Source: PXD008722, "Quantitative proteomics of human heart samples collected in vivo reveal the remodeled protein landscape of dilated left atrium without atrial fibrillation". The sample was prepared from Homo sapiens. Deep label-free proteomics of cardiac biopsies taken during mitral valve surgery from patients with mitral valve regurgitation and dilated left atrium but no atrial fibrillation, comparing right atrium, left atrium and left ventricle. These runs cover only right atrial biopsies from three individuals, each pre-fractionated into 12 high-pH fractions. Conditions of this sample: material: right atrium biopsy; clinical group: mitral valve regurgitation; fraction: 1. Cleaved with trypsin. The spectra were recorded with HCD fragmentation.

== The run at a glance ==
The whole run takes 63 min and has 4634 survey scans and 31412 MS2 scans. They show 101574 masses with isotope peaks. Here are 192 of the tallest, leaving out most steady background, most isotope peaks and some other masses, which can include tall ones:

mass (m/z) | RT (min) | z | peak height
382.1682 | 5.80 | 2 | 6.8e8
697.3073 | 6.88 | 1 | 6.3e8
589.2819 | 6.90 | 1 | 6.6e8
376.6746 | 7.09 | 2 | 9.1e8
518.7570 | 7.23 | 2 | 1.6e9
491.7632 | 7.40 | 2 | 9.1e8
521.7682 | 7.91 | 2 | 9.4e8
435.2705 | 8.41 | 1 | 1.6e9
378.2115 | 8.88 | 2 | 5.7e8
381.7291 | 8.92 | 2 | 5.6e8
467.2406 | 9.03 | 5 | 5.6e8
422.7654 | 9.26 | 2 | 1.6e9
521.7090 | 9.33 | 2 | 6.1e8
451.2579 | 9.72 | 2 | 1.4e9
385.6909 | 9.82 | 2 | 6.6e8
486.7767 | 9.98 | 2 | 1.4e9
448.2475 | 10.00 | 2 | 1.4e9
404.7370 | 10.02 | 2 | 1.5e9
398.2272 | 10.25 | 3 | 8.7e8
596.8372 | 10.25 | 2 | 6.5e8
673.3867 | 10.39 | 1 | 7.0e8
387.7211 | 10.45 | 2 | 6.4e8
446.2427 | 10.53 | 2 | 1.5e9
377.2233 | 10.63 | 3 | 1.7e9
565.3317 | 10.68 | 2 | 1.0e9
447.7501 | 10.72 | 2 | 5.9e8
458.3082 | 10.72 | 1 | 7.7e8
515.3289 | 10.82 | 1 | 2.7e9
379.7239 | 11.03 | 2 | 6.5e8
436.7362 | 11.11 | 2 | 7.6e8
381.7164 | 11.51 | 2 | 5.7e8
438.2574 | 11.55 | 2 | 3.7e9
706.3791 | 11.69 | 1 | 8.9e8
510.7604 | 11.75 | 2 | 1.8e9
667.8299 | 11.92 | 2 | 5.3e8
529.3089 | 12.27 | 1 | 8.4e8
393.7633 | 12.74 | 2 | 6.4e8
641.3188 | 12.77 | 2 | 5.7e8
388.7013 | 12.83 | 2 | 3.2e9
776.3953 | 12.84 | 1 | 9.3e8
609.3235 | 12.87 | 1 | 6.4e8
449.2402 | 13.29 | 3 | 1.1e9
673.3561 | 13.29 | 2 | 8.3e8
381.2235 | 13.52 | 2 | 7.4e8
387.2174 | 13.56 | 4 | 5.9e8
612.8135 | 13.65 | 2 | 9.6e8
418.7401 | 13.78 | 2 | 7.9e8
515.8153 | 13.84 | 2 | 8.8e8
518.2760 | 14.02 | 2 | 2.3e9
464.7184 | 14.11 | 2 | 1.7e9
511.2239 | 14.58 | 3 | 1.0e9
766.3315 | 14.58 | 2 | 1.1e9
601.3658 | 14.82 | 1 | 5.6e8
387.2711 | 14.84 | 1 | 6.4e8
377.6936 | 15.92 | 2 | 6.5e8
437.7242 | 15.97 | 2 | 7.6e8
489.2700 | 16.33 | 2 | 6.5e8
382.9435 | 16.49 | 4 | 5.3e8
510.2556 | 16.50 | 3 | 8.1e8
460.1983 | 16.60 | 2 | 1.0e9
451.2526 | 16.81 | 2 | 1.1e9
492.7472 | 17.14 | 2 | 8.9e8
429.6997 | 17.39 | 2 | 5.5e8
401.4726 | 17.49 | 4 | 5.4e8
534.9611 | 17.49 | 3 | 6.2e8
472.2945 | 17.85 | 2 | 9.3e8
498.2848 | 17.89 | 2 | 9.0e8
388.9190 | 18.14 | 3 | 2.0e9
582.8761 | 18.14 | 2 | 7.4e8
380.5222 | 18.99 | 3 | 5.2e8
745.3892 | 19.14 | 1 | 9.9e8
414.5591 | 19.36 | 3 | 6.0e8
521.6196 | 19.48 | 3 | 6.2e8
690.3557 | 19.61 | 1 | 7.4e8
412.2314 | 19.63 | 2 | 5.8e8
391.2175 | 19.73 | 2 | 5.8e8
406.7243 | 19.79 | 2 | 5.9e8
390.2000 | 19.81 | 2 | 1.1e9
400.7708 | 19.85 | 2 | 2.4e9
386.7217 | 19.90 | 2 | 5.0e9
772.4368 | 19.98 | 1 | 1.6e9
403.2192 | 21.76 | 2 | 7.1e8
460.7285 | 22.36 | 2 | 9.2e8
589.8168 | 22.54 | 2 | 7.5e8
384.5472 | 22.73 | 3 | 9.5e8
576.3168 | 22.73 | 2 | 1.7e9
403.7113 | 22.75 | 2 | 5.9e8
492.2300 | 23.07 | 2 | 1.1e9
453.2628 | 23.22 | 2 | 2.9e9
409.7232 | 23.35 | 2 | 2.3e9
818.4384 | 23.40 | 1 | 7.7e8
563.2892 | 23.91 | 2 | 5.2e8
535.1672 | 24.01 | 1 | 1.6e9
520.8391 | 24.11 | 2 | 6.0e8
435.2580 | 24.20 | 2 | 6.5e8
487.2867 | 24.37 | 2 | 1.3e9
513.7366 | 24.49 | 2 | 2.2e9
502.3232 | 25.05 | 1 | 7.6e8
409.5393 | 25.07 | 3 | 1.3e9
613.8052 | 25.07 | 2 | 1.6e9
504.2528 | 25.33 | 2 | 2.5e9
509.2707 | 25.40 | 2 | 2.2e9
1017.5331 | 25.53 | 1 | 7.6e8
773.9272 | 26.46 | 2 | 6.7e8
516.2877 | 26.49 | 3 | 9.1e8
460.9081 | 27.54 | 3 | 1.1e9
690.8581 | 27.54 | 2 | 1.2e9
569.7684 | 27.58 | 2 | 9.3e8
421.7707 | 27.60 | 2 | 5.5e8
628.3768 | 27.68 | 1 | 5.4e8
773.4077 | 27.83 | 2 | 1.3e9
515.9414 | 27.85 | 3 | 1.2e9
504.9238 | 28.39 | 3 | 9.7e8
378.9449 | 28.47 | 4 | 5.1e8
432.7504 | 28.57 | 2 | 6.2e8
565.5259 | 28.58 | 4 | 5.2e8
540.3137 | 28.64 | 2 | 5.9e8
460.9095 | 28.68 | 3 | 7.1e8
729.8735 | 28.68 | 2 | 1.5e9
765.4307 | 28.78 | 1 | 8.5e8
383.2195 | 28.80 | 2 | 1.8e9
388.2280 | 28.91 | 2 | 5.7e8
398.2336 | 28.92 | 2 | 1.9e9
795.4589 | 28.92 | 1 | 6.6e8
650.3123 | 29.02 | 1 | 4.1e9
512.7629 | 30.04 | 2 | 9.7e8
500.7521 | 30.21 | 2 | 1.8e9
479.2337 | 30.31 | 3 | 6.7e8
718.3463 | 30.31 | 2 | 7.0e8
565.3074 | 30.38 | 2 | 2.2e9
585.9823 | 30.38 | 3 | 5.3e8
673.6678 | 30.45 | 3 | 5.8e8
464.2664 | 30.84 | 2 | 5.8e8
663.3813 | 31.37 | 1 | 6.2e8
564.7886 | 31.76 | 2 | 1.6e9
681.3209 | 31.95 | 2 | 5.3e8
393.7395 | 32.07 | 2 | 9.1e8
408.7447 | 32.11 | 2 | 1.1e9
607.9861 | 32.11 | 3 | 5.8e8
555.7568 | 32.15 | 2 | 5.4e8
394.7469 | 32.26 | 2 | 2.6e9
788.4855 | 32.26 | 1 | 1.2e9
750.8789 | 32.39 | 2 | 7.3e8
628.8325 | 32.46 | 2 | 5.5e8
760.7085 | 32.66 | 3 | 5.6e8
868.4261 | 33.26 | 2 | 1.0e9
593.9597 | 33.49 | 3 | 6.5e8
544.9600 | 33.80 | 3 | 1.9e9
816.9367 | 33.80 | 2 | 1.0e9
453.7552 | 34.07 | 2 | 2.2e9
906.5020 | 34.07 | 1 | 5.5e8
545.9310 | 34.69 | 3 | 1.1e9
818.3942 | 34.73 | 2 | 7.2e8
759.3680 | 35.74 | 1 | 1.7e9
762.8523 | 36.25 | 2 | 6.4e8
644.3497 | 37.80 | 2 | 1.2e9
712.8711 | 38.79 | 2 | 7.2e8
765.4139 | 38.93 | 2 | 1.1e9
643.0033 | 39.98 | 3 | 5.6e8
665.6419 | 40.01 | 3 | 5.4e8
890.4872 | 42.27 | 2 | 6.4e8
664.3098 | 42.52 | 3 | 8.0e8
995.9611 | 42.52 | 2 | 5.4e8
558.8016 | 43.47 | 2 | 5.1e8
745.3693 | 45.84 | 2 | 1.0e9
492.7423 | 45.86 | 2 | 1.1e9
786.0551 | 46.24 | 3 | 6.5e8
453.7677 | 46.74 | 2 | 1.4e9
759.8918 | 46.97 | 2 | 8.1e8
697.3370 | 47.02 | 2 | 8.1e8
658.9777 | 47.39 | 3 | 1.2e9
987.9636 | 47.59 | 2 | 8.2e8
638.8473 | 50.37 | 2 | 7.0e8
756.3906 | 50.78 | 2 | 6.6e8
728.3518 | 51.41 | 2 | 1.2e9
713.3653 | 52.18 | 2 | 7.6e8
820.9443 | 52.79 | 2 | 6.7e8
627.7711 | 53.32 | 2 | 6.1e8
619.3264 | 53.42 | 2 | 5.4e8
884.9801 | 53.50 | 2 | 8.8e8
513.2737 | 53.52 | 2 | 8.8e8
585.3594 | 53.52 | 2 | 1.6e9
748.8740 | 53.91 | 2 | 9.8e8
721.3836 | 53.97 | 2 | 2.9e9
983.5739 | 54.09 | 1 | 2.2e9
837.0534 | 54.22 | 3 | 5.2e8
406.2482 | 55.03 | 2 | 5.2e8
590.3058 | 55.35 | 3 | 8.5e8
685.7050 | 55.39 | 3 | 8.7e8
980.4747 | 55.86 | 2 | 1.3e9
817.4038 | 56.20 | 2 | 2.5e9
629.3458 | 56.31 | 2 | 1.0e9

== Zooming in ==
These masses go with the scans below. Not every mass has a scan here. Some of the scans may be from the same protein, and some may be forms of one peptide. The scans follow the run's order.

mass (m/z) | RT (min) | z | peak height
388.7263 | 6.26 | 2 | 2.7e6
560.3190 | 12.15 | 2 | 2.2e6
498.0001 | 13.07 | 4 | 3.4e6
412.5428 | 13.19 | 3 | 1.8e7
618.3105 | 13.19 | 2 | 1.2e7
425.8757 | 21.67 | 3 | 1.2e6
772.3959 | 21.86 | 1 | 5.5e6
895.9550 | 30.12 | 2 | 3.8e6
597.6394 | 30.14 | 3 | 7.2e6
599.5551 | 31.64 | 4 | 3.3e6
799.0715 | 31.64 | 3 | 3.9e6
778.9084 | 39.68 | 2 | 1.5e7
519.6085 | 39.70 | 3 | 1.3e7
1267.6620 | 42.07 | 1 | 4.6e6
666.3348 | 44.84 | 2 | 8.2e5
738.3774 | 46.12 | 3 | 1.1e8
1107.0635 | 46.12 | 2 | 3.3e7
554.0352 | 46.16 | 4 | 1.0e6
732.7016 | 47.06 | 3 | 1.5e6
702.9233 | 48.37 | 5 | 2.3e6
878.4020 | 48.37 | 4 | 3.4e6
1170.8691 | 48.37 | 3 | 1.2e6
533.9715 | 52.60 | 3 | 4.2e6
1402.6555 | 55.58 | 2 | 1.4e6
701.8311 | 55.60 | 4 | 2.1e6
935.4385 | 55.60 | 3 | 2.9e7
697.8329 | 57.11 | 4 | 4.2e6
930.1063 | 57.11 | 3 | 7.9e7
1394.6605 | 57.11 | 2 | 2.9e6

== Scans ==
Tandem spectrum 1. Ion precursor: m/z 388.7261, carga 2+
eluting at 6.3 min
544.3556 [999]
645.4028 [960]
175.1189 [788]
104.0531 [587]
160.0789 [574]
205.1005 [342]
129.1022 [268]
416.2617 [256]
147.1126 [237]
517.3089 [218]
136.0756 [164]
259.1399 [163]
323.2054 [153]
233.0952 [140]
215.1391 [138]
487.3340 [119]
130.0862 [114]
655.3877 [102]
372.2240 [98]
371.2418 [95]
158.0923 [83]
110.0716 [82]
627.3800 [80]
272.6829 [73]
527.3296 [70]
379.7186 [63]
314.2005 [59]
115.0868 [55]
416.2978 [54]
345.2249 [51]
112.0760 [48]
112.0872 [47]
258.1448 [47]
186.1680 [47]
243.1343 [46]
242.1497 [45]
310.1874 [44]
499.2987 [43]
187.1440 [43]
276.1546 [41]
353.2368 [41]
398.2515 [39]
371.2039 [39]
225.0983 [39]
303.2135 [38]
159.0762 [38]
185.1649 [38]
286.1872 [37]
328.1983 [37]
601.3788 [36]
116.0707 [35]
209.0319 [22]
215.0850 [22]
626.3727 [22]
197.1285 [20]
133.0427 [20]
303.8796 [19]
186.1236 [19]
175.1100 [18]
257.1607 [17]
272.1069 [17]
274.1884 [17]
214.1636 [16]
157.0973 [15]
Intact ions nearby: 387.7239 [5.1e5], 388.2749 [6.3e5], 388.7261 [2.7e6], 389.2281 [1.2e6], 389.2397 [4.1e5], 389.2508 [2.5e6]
Peptide: MTGAIRK (confidence 99%)
Identified fragments:
mz,ion
104.0531,immonium M
112.0872,immonium R-NH3
129.1022,y1-H2O
130.0862,y1-NH3
147.1126,y1
159.0762,TG internal
205.1005,a2
215.0850,b2-H2O
233.0952,b2
242.1497,GAI internal
272.1069,b3-H2O
272.6829,y5++
286.1872,y2-NH3
303.2135,y2
314.2005,y6-H2O++
323.2054,y6++
379.7186,precursor-H2O++
398.2515,GAIR internal
416.2978,y3
487.3340,y4
527.3296,y5-NH3
544.3556,y5
645.4028,y6

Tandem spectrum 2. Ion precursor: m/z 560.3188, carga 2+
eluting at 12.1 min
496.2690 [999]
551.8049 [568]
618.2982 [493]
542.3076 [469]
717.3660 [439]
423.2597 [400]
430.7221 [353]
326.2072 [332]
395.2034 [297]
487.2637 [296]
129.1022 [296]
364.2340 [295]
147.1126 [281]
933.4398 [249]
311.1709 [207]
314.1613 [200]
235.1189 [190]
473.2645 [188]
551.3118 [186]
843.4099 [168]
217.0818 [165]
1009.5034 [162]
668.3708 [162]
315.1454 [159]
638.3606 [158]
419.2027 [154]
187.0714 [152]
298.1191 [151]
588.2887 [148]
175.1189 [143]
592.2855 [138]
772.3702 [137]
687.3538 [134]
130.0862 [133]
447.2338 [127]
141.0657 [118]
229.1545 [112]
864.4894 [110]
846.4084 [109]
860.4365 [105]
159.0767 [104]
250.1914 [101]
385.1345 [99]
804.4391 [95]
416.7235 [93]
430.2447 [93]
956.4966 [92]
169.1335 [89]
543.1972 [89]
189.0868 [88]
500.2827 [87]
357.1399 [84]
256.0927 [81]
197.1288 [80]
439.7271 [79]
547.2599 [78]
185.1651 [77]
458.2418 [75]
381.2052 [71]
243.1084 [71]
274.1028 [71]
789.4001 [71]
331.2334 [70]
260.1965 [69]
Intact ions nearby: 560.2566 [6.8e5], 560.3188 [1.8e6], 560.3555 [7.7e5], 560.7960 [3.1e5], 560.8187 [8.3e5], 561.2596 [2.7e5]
Peptide: RREAFEAIK (confidence 85%)
Identified fragments:
mz,ion
129.1022,y1-H2O
130.0862,y1-NH3
147.1126,y1
260.1965,y2
331.2334,y3
395.2034,b6++
430.7221,b7++
473.2645,y8-H2O++
487.2637,b8++
551.3118,precursor-H2O++
551.8049,precursor-NH3++
772.3702,b6-NH3
789.4001,b6
843.4099,b7-NH3
860.4365,b7
956.4966,b8-NH3

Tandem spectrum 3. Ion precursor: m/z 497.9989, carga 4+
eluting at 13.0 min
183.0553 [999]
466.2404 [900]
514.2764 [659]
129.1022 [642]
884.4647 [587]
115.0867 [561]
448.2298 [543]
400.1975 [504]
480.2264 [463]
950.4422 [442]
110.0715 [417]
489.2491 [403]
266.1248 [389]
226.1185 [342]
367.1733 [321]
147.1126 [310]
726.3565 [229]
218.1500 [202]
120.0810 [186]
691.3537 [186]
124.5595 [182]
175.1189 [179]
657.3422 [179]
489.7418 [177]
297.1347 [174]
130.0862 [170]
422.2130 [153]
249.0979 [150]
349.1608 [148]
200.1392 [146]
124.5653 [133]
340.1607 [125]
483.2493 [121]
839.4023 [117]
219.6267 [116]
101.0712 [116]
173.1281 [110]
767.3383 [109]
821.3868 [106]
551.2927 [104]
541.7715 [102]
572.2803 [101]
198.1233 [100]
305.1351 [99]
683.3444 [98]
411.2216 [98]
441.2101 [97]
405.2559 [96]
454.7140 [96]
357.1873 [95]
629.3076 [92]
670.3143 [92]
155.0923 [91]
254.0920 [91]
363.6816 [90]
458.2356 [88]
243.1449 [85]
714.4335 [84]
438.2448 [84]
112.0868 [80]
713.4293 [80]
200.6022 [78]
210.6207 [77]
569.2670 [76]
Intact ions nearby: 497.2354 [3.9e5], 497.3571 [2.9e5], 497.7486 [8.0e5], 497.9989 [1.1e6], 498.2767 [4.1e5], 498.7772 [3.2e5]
Peptide: unassigned

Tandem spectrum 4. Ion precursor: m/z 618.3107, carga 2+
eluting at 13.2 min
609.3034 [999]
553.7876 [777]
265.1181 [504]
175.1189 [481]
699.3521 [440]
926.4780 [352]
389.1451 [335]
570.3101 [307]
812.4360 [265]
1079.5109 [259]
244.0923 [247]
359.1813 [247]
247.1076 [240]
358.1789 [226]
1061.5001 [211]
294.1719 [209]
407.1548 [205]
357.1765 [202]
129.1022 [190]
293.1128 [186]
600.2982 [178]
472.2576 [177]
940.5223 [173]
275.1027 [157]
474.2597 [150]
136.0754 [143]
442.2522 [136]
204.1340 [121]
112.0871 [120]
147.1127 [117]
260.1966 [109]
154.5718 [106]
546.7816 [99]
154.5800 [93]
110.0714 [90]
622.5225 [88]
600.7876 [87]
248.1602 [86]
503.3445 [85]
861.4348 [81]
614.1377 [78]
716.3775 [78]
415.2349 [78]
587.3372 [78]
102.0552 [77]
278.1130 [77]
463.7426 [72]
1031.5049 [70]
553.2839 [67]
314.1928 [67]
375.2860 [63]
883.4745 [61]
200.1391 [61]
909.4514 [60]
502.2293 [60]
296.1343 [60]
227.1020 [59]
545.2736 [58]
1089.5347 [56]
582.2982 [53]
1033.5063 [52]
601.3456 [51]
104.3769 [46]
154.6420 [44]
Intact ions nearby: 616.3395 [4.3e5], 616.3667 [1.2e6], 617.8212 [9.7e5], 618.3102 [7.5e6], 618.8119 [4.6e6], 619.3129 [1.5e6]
Peptide: EYNLEQQRR (confidence 99%)
Identified fragments:
mz,ion
102.0552,a1
112.0871,immonium R-NH3
136.0754,immonium Y
175.1189,y1
265.1181,a2
275.1027,b2-H2O
278.1130,YN internal
293.1128,b2
294.1719,y4++
314.1928,y2-NH3
357.1765,NLE internal
389.1451,b3-H2O
407.1548,b3
415.2349,y6++
442.2522,y3-NH3
463.7426,y7-NH3++
472.2576,y7++
502.2293,b4-H2O
545.2736,y8-NH3++
553.7876,y8++
570.3101,y4-NH3
587.3372,y4
609.3034,precursor-H2O++
699.3521,y5-NH3
716.3775,y5
812.4360,y6-NH3
926.4780,y7-NH3
1033.5063,a8
1061.5001,b8
1089.5347,y8-NH3

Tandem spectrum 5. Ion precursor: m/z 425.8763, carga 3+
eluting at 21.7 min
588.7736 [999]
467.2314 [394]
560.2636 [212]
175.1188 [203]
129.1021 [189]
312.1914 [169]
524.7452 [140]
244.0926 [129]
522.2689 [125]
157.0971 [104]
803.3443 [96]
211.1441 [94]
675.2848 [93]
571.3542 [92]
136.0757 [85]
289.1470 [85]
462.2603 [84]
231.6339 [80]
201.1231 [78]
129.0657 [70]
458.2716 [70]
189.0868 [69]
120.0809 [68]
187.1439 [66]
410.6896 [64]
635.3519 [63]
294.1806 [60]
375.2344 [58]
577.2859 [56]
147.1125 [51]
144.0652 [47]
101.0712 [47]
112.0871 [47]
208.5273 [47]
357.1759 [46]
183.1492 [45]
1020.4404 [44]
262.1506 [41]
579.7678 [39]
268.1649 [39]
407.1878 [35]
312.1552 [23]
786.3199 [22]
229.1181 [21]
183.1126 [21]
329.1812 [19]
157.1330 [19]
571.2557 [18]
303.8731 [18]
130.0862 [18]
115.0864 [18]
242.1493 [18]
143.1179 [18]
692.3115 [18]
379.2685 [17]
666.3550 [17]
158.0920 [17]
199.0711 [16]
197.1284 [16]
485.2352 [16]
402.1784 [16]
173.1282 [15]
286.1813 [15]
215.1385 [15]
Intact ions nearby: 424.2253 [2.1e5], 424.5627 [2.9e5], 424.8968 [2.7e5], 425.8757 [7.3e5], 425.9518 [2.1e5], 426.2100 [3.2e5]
Peptide: VGADLQDDMRR (confidence 99%)
Identified fragments:
mz,ion
101.0712,immonium Q
112.0871,immonium R-NH3
129.0657,GA internal
129.1021,a2
157.0971,b2
158.0920,y1-NH3
175.1188,y1
201.1231,DL-CO internal
229.1181,DL internal
231.6339,y3++
242.1493,LQ internal
244.0926,QD internal
289.1470,y4++
357.1759,DLQ internal
402.1784,y6-NH3++
410.6896,y6++
462.2603,y3
467.2314,y7++
524.7452,y8++
560.2636,y9++
577.2859,y4
579.7678,y10-H2O++
588.7736,y10++
675.2848,y5-NH3
692.3115,y5
803.3443,y6-NH3

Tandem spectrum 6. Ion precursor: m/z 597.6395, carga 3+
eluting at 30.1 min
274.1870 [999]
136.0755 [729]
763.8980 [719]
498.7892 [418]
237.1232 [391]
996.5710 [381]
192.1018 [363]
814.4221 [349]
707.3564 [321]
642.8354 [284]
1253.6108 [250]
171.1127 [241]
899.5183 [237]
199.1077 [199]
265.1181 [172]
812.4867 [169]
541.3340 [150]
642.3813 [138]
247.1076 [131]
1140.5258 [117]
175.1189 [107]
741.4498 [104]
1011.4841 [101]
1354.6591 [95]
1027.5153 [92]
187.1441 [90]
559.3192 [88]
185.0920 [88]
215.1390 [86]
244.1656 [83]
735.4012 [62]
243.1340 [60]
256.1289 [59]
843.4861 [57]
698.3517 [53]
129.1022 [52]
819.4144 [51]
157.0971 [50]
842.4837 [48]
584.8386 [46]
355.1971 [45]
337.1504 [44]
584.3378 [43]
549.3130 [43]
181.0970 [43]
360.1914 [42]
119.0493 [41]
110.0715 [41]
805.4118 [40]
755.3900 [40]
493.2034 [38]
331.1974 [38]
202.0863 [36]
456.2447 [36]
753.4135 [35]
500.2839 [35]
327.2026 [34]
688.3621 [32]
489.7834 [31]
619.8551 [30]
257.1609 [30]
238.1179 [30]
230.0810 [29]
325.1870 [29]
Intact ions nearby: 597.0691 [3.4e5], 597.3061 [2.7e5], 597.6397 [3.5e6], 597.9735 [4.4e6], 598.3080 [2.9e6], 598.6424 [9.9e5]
Peptide: YTLETRPNQEGIDVR (confidence 99%)
Identified fragments:
mz,ion
136.0755,immonium Y
171.1127,GI internal
175.1189,y1
187.1441,TL-CO internal
215.1390,TL internal
237.1232,a2
243.1340,LE internal
247.1076,b2-H2O
257.1609,y2-NH3
265.1181,b2
274.1870,y2
360.1914,b3-H2O
500.2839,LETR internal
559.3192,y5
642.8354,y11++
688.3621,y6
698.3517,y12-H2O++
707.3564,y12++
755.3900,y13-NH3++
763.8980,y13++
805.4118,y14-H2O++
814.4221,y14++
1027.5153,y9

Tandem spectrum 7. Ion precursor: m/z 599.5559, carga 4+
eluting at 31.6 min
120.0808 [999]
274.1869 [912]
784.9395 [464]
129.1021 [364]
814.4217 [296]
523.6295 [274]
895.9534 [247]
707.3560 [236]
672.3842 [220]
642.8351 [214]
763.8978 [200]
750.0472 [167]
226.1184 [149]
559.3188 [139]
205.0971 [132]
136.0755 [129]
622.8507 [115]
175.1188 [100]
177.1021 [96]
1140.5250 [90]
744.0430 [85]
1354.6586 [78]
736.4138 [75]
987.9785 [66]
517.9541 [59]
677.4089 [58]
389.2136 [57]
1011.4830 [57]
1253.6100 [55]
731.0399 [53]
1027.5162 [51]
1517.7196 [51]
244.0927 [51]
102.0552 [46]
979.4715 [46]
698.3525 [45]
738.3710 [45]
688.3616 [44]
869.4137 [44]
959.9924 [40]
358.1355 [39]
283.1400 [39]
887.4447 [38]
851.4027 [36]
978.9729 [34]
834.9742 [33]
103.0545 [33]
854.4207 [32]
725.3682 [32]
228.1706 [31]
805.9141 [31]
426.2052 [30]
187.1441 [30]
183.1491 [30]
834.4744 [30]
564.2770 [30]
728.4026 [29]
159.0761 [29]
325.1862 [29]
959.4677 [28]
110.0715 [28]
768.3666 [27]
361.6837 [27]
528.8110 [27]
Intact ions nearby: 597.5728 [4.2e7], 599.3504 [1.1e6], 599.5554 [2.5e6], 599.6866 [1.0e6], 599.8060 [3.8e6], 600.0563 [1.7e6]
Compared with scan 6, the neutral mass is about 604.30 Da heavier. Recurring here: scan 6's y2, y5, y6, y9, y11++, y12++, y13++ and y14++. Moved by the same mass: scan 6's b2 to 869.4137 (b8 here).
Peptide: FGTGNKYTLETRPNQEGIDVR (confidence 99%)
Identified fragments:
mz,ion
102.0552,immonium E
120.0808,immonium F
136.0755,immonium Y
159.0761,GT internal
175.1188,y1
177.1021,a2
205.0971,b2
274.1869,y2
389.2136,y3
426.2052,b8-H2O++
559.3188,y5
642.8351,y11++
688.3616,y6
698.3525,y12-H2O++
707.3560,y12++
731.0399,y19+++
750.0472,y20+++
763.8978,y13++
768.3666,b7
805.9141,y14-NH3++
814.4217,y14++
851.4027,b8-H2O
854.4207,b15++
869.4137,b8
887.4447,y15-NH3++
895.9534,y15++
959.9924,y16++
1027.5162,y9

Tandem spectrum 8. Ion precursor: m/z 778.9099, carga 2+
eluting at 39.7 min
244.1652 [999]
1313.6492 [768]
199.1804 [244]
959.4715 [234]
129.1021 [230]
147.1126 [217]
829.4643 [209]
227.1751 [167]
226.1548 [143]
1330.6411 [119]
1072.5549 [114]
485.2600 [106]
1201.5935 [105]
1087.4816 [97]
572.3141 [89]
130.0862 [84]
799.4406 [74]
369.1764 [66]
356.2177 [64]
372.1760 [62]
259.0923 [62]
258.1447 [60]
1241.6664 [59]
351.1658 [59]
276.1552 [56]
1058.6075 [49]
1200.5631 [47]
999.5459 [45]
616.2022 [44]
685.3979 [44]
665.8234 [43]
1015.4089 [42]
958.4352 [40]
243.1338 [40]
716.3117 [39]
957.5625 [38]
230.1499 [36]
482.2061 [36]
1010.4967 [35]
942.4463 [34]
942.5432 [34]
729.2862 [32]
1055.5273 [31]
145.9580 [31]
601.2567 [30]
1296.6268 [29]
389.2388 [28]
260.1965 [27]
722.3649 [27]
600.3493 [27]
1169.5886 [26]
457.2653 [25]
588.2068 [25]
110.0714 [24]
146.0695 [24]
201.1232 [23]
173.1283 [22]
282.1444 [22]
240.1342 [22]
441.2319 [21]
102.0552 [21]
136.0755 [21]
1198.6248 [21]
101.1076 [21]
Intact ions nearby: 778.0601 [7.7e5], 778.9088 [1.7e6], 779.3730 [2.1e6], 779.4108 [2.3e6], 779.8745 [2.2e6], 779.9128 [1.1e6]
Peptide: LLEEIC[Carbamidomethyl]NLGRDPK (confidence 99%)
Identified fragments:
mz,ion
101.1076,immonium K
102.0552,immonium E
129.1021,y1-H2O
130.0862,y1-NH3
147.1126,y1
199.1804,a2
226.1548,y2-H2O
227.1751,b2
243.1338,LE internal
244.1652,y2
259.0923,EE internal
356.2177,b3
372.1760,LEE internal
457.2653,a4
485.2600,b4
572.3141,y5
665.8234,y11++
685.3979,y6
722.3649,y12++
799.4406,y7
942.4463,y8-NH3
959.4715,y8
1055.5273,y9-NH3
1072.5549,y9
1198.6248,b10
1201.5935,y10
1296.6268,b11-NH3
1313.6492,b11
1330.6411,y11

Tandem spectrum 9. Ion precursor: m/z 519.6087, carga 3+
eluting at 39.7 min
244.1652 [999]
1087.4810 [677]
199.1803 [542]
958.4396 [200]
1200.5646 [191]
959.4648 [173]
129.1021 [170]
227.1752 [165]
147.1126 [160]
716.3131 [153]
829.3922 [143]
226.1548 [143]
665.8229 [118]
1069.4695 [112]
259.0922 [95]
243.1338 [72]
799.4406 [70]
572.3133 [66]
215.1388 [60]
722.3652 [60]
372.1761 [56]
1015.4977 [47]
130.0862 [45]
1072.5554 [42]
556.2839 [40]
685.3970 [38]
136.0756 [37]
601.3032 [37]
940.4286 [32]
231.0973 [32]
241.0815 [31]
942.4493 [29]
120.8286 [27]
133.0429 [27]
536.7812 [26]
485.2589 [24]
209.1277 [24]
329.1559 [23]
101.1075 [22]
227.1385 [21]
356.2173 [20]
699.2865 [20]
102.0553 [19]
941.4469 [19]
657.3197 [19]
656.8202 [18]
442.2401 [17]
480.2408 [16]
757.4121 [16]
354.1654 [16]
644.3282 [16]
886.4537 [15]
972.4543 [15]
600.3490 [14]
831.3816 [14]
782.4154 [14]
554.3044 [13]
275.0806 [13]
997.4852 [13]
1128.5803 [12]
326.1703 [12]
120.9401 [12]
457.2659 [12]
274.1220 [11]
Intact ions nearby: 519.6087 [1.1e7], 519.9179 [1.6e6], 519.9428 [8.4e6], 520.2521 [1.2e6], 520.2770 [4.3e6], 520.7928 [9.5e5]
Same neutral mass as scan 8, at another charge and at about the same time. The peaks in common include that scan's y2, y5, y6, y7, y8, y9, y11++ and y12++.
Peptide: LLEEIC[Carbamidomethyl]NLGRDPK (confidence 99%)
Identified fragments:
mz,ion
101.1075,immonium K
102.0553,immonium E
129.1021,y1-H2O
130.0862,y1-NH3
133.0429,immonium C(cam)
147.1126,y1
199.1803,a2
215.1388,LE-CO internal
226.1548,y2-H2O
227.1385,y2-NH3
227.1752,b2
231.0973,EE-CO internal
241.0815,EE-H2O internal
243.1338,LE internal
244.1652,y2
259.0922,EE internal
274.1220,IC[Carbamidomethyl] internal
275.0806,C[Carbamidomethyl]N internal
329.1559,GRD internal
354.1654,LEE-H2O internal
356.2173,b3
372.1761,LEE internal
442.2401,LGRD internal
457.2659,a4
480.2408,y8++
485.2589,b4
536.7812,y9++
554.3044,y5-H2O
572.3133,y5
601.3032,y10++
656.8202,y11-H2O++
657.3197,y11-H2O++ isotope
665.8229,y11++
685.3970,y6
722.3652,y12++
782.4154,y7-NH3
799.4406,y7
942.4493,y8-NH3
959.4648,y8
1072.5554,y9

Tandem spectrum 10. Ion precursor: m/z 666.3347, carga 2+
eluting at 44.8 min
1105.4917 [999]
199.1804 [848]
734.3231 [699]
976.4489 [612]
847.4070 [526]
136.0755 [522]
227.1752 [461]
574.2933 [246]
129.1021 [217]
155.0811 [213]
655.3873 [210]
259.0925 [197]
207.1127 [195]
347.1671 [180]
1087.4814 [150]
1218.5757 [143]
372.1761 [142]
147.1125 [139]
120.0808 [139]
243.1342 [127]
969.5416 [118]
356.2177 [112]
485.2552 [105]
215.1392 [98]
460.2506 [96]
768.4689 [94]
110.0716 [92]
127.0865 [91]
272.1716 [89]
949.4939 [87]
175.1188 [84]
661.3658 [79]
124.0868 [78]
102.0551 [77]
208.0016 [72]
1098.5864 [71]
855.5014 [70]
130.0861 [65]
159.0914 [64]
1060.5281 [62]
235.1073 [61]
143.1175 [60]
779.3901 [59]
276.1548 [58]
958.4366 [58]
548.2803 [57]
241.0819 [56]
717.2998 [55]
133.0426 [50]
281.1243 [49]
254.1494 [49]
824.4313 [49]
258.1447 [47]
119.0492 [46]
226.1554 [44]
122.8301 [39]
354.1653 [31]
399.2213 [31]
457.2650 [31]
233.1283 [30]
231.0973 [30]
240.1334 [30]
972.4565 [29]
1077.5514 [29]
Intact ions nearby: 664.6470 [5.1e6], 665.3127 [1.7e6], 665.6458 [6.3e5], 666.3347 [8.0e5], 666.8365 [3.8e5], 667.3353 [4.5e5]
Relative to scan 9, the neutral mass is about 225.15 Da lighter. The peaks in common include scan 9's b2, b3 and b4. Shifted by that mass: scan 9's y5 to 347.1671 (y3 here), y6 to 460.2506 (y4 here), y7 to 574.2933 (y5 here), y8 to 734.3231 (y6 here), y9 to 847.4070 (y7 here).
Peptide: LLEEIC[Carbamidomethyl]NLGRD (confidence 99%)
Identified fragments:
mz,ion
102.0551,immonium E
133.0426,immonium C(cam)
199.1804,a2
215.1392,LE-CO internal
227.1752,b2
231.0973,EE-CO internal
241.0819,EE-H2O internal
243.1342,LE internal
259.0925,EE internal
347.1671,y3
354.1653,LEE-H2O internal
356.2177,b3
372.1761,LEE internal
457.2650,a4
460.2506,y4
485.2552,b4
574.2933,y5
717.2998,y6-NH3
734.3231,y6
847.4070,y7
958.4366,y8-H2O
976.4489,y8
1087.4814,y9-H2O
1105.4917,y9
1218.5757,y10

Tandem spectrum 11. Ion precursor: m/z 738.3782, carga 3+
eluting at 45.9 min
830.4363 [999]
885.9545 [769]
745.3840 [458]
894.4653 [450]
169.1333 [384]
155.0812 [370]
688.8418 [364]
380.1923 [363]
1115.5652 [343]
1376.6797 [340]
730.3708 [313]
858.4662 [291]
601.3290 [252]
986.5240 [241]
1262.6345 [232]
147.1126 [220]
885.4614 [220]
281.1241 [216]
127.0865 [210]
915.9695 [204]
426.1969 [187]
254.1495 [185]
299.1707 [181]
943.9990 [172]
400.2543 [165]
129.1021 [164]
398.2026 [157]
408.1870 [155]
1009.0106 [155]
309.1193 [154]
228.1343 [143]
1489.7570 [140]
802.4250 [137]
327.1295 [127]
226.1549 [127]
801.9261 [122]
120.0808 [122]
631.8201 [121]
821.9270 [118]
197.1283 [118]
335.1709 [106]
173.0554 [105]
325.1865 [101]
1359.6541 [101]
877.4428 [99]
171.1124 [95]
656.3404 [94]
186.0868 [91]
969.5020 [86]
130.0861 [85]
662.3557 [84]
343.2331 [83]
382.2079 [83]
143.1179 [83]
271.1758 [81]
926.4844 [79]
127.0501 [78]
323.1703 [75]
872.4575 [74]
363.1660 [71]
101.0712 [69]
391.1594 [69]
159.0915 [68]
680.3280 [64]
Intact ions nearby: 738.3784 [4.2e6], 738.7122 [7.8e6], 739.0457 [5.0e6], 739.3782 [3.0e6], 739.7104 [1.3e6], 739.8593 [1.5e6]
Peptide: GDGPVQGIINFEQKESNGPVK (confidence 99%)
Identified fragments:
mz,ion
101.0712,immonium Q
120.0808,immonium F
127.0865,GP-CO internal
129.1021,y1-H2O
130.0861,y1-NH3
143.1179,GI-CO internal
147.1126,y1
155.0812,GP internal
169.1333,PV-CO internal
171.1124,GI internal
173.0554,b2
186.0868,QG internal
197.1283,PV internal
228.1343,VQ internal
254.1495,GPV internal
299.1707,QGI internal
309.1193,b4-H2O
325.1865,PVQ internal
327.1295,b4
343.2331,y3
382.2079,GPVQ internal
391.1594,NFE internal
398.2026,a5
400.2543,y4
408.1870,b5-H2O
426.1969,b5
601.3290,y6
631.8201,y11++
680.3280,y12-NH3++
688.8418,y12++
730.3708,y7
745.3840,y13++
801.9261,y14++
802.4250,y14++ isotope
821.9270,y15-NH3++
830.4363,y15++
858.4662,y8
885.4614,y16-H2O++
885.9545,y16-NH3++
894.4653,y16++
943.9990,y17++
969.5020,y9-NH3
986.5240,y9
1115.5652,y10
1262.6345,y11
1359.6541,y12-NH3
1376.6797,y12
1489.7570,y13

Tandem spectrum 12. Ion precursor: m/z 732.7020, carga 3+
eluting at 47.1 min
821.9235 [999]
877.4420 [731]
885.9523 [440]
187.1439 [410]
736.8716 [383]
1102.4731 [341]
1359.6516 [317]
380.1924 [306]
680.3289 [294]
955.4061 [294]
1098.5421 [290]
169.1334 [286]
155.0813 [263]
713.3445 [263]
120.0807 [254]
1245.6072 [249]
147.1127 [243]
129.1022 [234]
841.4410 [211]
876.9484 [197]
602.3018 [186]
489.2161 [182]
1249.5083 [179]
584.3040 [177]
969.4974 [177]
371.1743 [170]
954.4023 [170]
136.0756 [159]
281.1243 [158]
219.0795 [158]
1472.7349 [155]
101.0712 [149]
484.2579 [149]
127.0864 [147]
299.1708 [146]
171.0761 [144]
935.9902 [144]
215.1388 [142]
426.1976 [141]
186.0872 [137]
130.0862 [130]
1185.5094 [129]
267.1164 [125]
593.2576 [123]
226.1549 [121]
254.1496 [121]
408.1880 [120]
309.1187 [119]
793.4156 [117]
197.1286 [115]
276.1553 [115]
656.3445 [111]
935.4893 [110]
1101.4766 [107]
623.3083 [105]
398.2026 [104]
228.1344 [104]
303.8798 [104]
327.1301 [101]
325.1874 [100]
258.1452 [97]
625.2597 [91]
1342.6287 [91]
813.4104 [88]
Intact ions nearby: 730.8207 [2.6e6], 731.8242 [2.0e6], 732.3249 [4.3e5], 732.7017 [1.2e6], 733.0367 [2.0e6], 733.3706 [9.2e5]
Compared with scan 11, the neutral mass is about 17.03 Da lighter. The peaks in common include scan 11's b4, b5 and y1. Moved by the same mass: scan 11's y6 to 584.3040, y7 to 713.3445, y8 to 841.4410, y9 to 969.4974, y11 to 1245.6072.
Peptide: GDGPVQGIINFEQKESN[Ammonia-loss]GPVK (confidence 70%)
Identified fragments:
mz,ion
101.0712,immonium Q
120.0807,immonium F
127.0864,GP-CO internal
129.1022,y1-H2O
130.0862,y1-NH3
147.1127,y1
155.0813,GP internal
169.1334,PV-CO internal
186.0872,QG internal
197.1286,PV internal
228.1344,VQ internal
254.1496,GPV internal
258.1452,KE internal
299.1708,QGI internal
309.1187,b4-H2O
325.1874,PVQ internal
327.1301,b4
398.2026,a5
408.1880,b5-H2O
426.1976,b5
584.3040,y6
623.3083,y11++
656.3445,y18+++
680.3289,y12++
713.3445,y7
736.8716,y13++
793.4156,y14++
813.4104,y15-NH3++
821.9235,y15++
841.4410,y8
876.9484,y16-H2O++
877.4420,y16-NH3++
885.9523,y16++
935.4893,y17++
935.9902,y17++ isotope
969.4974,y9
1098.5421,precursor++
1245.6072,y11
1342.6287,y12-NH3
1359.6516,y12
1472.7349,y13

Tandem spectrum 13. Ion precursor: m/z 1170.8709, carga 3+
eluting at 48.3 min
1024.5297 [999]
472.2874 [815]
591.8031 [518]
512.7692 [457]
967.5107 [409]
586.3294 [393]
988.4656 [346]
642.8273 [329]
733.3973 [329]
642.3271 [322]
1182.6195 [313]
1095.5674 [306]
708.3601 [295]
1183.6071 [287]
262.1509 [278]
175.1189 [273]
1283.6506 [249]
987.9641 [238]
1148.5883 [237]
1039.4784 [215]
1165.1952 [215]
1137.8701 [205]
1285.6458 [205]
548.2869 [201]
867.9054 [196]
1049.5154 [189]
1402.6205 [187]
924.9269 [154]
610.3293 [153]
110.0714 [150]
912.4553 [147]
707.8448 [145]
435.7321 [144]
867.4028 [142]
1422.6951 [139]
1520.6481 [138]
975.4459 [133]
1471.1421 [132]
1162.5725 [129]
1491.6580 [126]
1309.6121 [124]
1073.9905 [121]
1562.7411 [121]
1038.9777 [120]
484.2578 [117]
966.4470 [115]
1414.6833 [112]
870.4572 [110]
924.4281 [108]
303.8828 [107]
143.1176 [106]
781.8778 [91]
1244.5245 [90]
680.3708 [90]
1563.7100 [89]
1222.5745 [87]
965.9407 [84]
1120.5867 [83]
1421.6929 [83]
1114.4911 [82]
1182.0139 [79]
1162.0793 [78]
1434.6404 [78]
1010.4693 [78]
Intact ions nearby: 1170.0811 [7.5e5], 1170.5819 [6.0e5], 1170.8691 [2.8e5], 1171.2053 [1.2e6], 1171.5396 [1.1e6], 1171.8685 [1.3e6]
Peptide: GLTEGLHGFHVHEFGDNTAGC[Trioxidation]TSAGPHFNPLSR (confidence 90%)
Identified fragments:
mz,ion
110.0714,immonium H
143.1176,a2
175.1189,y1
262.1509,y2
435.7321,y7++
472.2874,y4
484.2578,y8++
512.7692,y9++
548.2869,y10++
586.3294,y5
591.8031,y11++
642.3271,y12++
642.8273,y12++ isotope
680.3708,a7
707.8448,b13++
708.3601,b7
733.3973,y6
867.4028,b16++
867.9054,b16++ isotope
870.4572,y7
912.4553,b9
924.4281,b17++
924.9269,b17++ isotope
965.9407,b18-H2O++
966.4470,b18-H2O++ isotope
967.5107,y8
1010.4693,b19++
1024.5297,y9
1038.9777,b20++
1039.4784,b20++ isotope
1049.5154,b10
1095.5674,y10
1120.5867,a11
1148.5883,b11
1165.1952,precursor-NH3+++
1182.0139,y22++
1283.6506,y12
1285.6458,b12
1414.6833,b13
1434.6404,y13
1491.6580,y14

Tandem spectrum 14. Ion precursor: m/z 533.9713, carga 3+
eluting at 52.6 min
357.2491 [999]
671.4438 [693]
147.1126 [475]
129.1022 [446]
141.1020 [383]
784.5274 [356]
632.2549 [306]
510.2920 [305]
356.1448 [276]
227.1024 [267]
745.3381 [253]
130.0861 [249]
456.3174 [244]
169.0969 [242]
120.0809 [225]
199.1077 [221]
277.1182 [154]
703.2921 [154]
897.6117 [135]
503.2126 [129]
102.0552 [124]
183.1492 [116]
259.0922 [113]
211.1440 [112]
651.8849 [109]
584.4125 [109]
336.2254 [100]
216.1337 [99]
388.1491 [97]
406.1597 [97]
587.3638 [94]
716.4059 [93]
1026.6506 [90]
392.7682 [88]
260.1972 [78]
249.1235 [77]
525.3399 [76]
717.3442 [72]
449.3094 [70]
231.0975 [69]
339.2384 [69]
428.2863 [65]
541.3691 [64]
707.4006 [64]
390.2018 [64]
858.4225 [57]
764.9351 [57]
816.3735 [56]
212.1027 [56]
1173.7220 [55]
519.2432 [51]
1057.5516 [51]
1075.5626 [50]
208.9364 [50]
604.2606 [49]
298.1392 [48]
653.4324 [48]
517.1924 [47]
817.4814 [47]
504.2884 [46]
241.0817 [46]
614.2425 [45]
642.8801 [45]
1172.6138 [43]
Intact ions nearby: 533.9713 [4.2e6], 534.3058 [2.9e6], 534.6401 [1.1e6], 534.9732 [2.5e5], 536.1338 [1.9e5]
Peptide: APEEFELLSKVPLK (confidence 99%)
Identified fragments:
mz,ion
102.0552,immonium E
120.0809,immonium F
129.1022,y1-H2O
130.0861,y1-NH3
141.1020,a2
147.1126,y1
169.0969,b2
183.1492,PL-CO internal
199.1077,PE-CO internal
211.1440,PL internal
216.1337,SK internal
227.1024,PE internal
231.0975,EE-CO internal
241.0817,EE-H2O internal
249.1235,EF-CO internal
259.0922,EE internal
260.1972,y2
277.1182,EF internal
298.1392,b3
336.2254,y6++
339.2384,y3-H2O
356.1448,PEE internal
357.2491,y3
388.1491,EEF-H2O internal
390.2018,FEL internal
392.7682,y7++
406.1597,EEF internal
428.2863,LSKV internal
449.3094,y8++
456.3174,y4
503.2126,PEEF internal
510.2920,y13+++
519.2432,EFEL internal
584.4125,y5
587.3638,y10++
632.2549,PEEFE internal
642.8801,y11-H2O++
651.8849,y11++
653.4324,y6-H2O
671.4438,y6
703.2921,b6
707.4006,y12-H2O++
716.4059,y12++
745.3381,PEEFEL internal
764.9351,y13++
784.5274,y7
816.3735,b7
897.6117,y8
1026.6506,y9
1173.7220,y10

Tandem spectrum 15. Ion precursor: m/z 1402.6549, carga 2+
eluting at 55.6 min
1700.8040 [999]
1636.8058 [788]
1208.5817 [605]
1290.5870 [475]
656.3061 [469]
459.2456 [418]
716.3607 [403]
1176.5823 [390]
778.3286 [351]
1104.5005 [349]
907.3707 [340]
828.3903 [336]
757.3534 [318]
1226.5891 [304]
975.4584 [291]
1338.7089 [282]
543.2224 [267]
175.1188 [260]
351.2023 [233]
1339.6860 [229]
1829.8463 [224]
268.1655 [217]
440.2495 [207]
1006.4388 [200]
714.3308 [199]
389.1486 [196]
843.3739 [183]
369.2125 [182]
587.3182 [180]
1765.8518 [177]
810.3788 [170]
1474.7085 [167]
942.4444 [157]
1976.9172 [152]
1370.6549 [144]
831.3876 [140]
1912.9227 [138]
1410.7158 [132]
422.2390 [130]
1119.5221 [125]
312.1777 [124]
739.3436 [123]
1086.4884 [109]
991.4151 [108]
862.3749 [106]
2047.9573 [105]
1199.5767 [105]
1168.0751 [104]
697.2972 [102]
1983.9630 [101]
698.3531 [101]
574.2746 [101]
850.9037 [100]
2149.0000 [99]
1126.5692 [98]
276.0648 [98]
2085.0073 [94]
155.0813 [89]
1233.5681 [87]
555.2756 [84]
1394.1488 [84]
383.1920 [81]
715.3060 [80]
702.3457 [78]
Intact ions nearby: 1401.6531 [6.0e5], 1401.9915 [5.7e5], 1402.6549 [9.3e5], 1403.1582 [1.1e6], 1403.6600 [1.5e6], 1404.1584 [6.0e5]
Peptide: IC[Carbamidomethyl]DPGLTAFEPEALGNLVEGM[Oxidation]DFHR (confidence 99%)
Identified fragments:
mz,ion
155.0813,PG internal
175.1188,y1
268.1655,PGL internal
276.0648,C[Carbamidomethyl]D internal
312.1777,y2
369.2125,PGLT internal
383.1920,DPGL internal
389.1486,b3
440.2495,PGLTA internal
459.2456,y3
543.2224,b5
574.2746,y4
587.3182,PGLTAF internal
656.3061,b6
702.3457,y12++
714.3308,y6-CH4SO
739.3436,b7-H2O
757.3534,b7
778.3286,y6
810.3788,b8-H2O
828.3903,b8
843.3739,y7-CH4SO
850.9037,y15++
907.3707,y7
942.4444,y8-CH4SO
975.4584,b9
1006.4388,y8
1086.4884,b10-H2O
1104.5005,b10
1119.5221,y9
1176.5823,y22-CH4SO++
1199.5767,y22-H2O++
1208.5817,y22++
1226.5891,y11-CH4SO
1233.5681,y10
1290.5870,y11
1370.6549,precursor-CH4SO++
1394.1488,precursor-NH3++
1410.7158,y13-CH4SO
1474.7085,y13
1636.8058,y15-CH4SO
1700.8040,y15
1765.8518,y16-CH4SO
1829.8463,y16
1912.9227,y17-CH4SO
1976.9172,y17
1983.9630,y18-CH4SO
2047.9573,y18
2085.0073,y19-CH4SO
2149.0000,y19

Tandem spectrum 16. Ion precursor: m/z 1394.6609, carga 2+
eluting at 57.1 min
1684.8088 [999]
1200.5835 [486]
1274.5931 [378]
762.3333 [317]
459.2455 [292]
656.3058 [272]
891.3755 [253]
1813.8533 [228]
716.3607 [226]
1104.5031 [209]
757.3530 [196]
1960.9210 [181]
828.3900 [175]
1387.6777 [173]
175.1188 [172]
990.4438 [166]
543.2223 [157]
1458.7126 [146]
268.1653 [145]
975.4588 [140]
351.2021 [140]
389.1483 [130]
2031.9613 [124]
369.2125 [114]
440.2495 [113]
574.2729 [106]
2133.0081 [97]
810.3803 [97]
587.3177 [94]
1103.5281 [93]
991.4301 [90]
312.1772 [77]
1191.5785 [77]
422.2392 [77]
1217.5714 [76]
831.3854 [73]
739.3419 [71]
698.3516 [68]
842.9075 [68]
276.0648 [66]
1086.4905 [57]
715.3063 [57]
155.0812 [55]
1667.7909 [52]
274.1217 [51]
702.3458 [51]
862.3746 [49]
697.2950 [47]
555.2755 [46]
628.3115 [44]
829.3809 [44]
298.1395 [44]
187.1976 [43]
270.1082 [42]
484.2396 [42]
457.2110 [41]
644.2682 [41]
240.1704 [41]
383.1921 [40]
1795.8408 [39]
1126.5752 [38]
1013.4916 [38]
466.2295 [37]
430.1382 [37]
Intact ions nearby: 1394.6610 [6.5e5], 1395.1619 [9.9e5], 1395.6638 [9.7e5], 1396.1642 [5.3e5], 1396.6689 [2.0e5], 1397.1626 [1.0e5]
Against scan 15, the neutral mass is about 15.99 Da lighter. The peaks in common include scan 15's b7, b8, b9, b10, y1, y2, y3 and y4. Moved by the same mass: scan 15's y6 to 762.3333, y7 to 891.3755, y8 to 990.4438, y9 to 1103.5281, y10 to 1217.5714.
Peptide: IC[Carbamidomethyl]DPGLTAFEPEALGNLVEGMDFHR (confidence 99%)
Identified fragments:
mz,ion
155.0812,PG internal
175.1188,y1
268.1653,PGL internal
270.1082,DPG internal
274.1217,b2
276.0648,C[Carbamidomethyl]D internal
298.1395,PEA internal
312.1772,y2
369.2125,PGLT internal
383.1921,DPGL internal
389.1483,b3
430.1382,C[Carbamidomethyl]DPG internal
440.2495,PGLTA internal
459.2455,y3
543.2223,b5
574.2729,y4
587.3177,PGLTAF internal
628.3115,a6
656.3058,b6
739.3419,b7-H2O
757.3530,b7
762.3333,y6
810.3803,b8-H2O
828.3900,b8
842.9075,y15++
891.3755,y7
975.4588,b9
990.4438,y8
1086.4905,b10-H2O
1103.5281,y9
1104.5031,b10
1191.5785,y22-H2O++
1200.5835,y22++
1217.5714,y10
1274.5931,y11
1387.6777,y12
1458.7126,y13
1684.8088,y15
1795.8408,y16-H2O
1813.8533,y16
1960.9210,y17
2031.9613,y18
2133.0081,y19

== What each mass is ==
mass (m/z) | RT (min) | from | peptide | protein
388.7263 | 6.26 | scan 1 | MTGAIRK | HUWE1
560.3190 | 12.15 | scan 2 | RREAFEAIK | MRPL57
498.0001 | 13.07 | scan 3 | unlabelled | -
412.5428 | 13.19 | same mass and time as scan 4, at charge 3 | EYNLEQQRR | HUWE1
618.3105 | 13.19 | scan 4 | EYNLEQQRR | HUWE1
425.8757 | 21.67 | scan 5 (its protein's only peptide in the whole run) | VGADLQDDMRR | ENOSF1 (rests on one peptide)
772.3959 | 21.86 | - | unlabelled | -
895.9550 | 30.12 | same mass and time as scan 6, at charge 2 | YTLETRPNQEGIDVR | IDE
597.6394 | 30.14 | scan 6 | YTLETRPNQEGIDVR | IDE
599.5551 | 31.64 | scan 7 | FGTGNKYTLETRPNQEGIDVR | IDE
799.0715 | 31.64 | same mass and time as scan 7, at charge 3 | FGTGNKYTLETRPNQEGIDVR | IDE
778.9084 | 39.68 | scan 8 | LLEEIC[Carbamidomethyl]NLGRDPK | HUWE1
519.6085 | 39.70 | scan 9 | LLEEIC[Carbamidomethyl]NLGRDPK | HUWE1
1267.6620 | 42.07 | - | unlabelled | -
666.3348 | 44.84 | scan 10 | LLEEIC[Carbamidomethyl]NLGRD | HUWE1
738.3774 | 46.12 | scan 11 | GDGPVQGIINFEQKESNGPVK | SOD1
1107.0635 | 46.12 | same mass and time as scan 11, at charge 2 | GDGPVQGIINFEQKESNGPVK | SOD1
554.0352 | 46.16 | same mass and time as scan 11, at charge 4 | GDGPVQGIINFEQKESNGPVK | SOD1
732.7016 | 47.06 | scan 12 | GDGPVQGIINFEQKESN[Ammonia-loss]GPVK (uncertain) | SOD1, if the peptide is right
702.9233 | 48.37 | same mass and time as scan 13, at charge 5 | GLTEGLHGFHVHEFGDNTAGC[Trioxidation]TSAGPHFNPLSR | SOD1
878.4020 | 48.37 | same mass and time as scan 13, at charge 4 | GLTEGLHGFHVHEFGDNTAGC[Trioxidation]TSAGPHFNPLSR | SOD1
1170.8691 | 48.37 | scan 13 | GLTEGLHGFHVHEFGDNTAGC[Trioxidation]TSAGPHFNPLSR | SOD1
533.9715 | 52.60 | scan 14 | APEEFELLSKVPLK | TMLHE
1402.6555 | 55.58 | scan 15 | IC[Carbamidomethyl]DPGLTAFEPEALGNLVEGM[Oxidation]DFHR | CAMK2D
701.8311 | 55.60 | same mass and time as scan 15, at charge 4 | IC[Carbamidomethyl]DPGLTAFEPEALGNLVEGM[Oxidation]DFHR | CAMK2D
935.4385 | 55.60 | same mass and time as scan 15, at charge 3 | IC[Carbamidomethyl]DPGLTAFEPEALGNLVEGM[Oxidation]DFHR | CAMK2D
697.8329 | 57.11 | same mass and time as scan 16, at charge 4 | IC[Carbamidomethyl]DPGLTAFEPEALGNLVEGMDFHR | CAMK2D
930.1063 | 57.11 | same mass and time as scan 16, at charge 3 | IC[Carbamidomethyl]DPGLTAFEPEALGNLVEGMDFHR | CAMK2D
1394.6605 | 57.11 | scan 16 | IC[Carbamidomethyl]DPGLTAFEPEALGNLVEGMDFHR | CAMK2D

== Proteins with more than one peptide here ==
- Scans 1, 4, 8, 9 and 10: 4 peptides of E3 ubiquitin-protein ligase HUWE1 (HUWE1, Q7Z6Z7). These scans cover residues 684-696, 3647-3655 and 4215-4221 of its 4374 residues.
- Scans 6 and 7: 2 peptides of Insulin-degrading enzyme (IDE, P14735). These scans cover residues 218-238 of its 1019 residues.
- Scans 11 and 13: 2 peptides of Superoxide dismutase [Cu-Zn] (SOD1, P00441). These scans cover residues 11-31 and 38-70 of its 154 residues. Scan 12 may belong here too.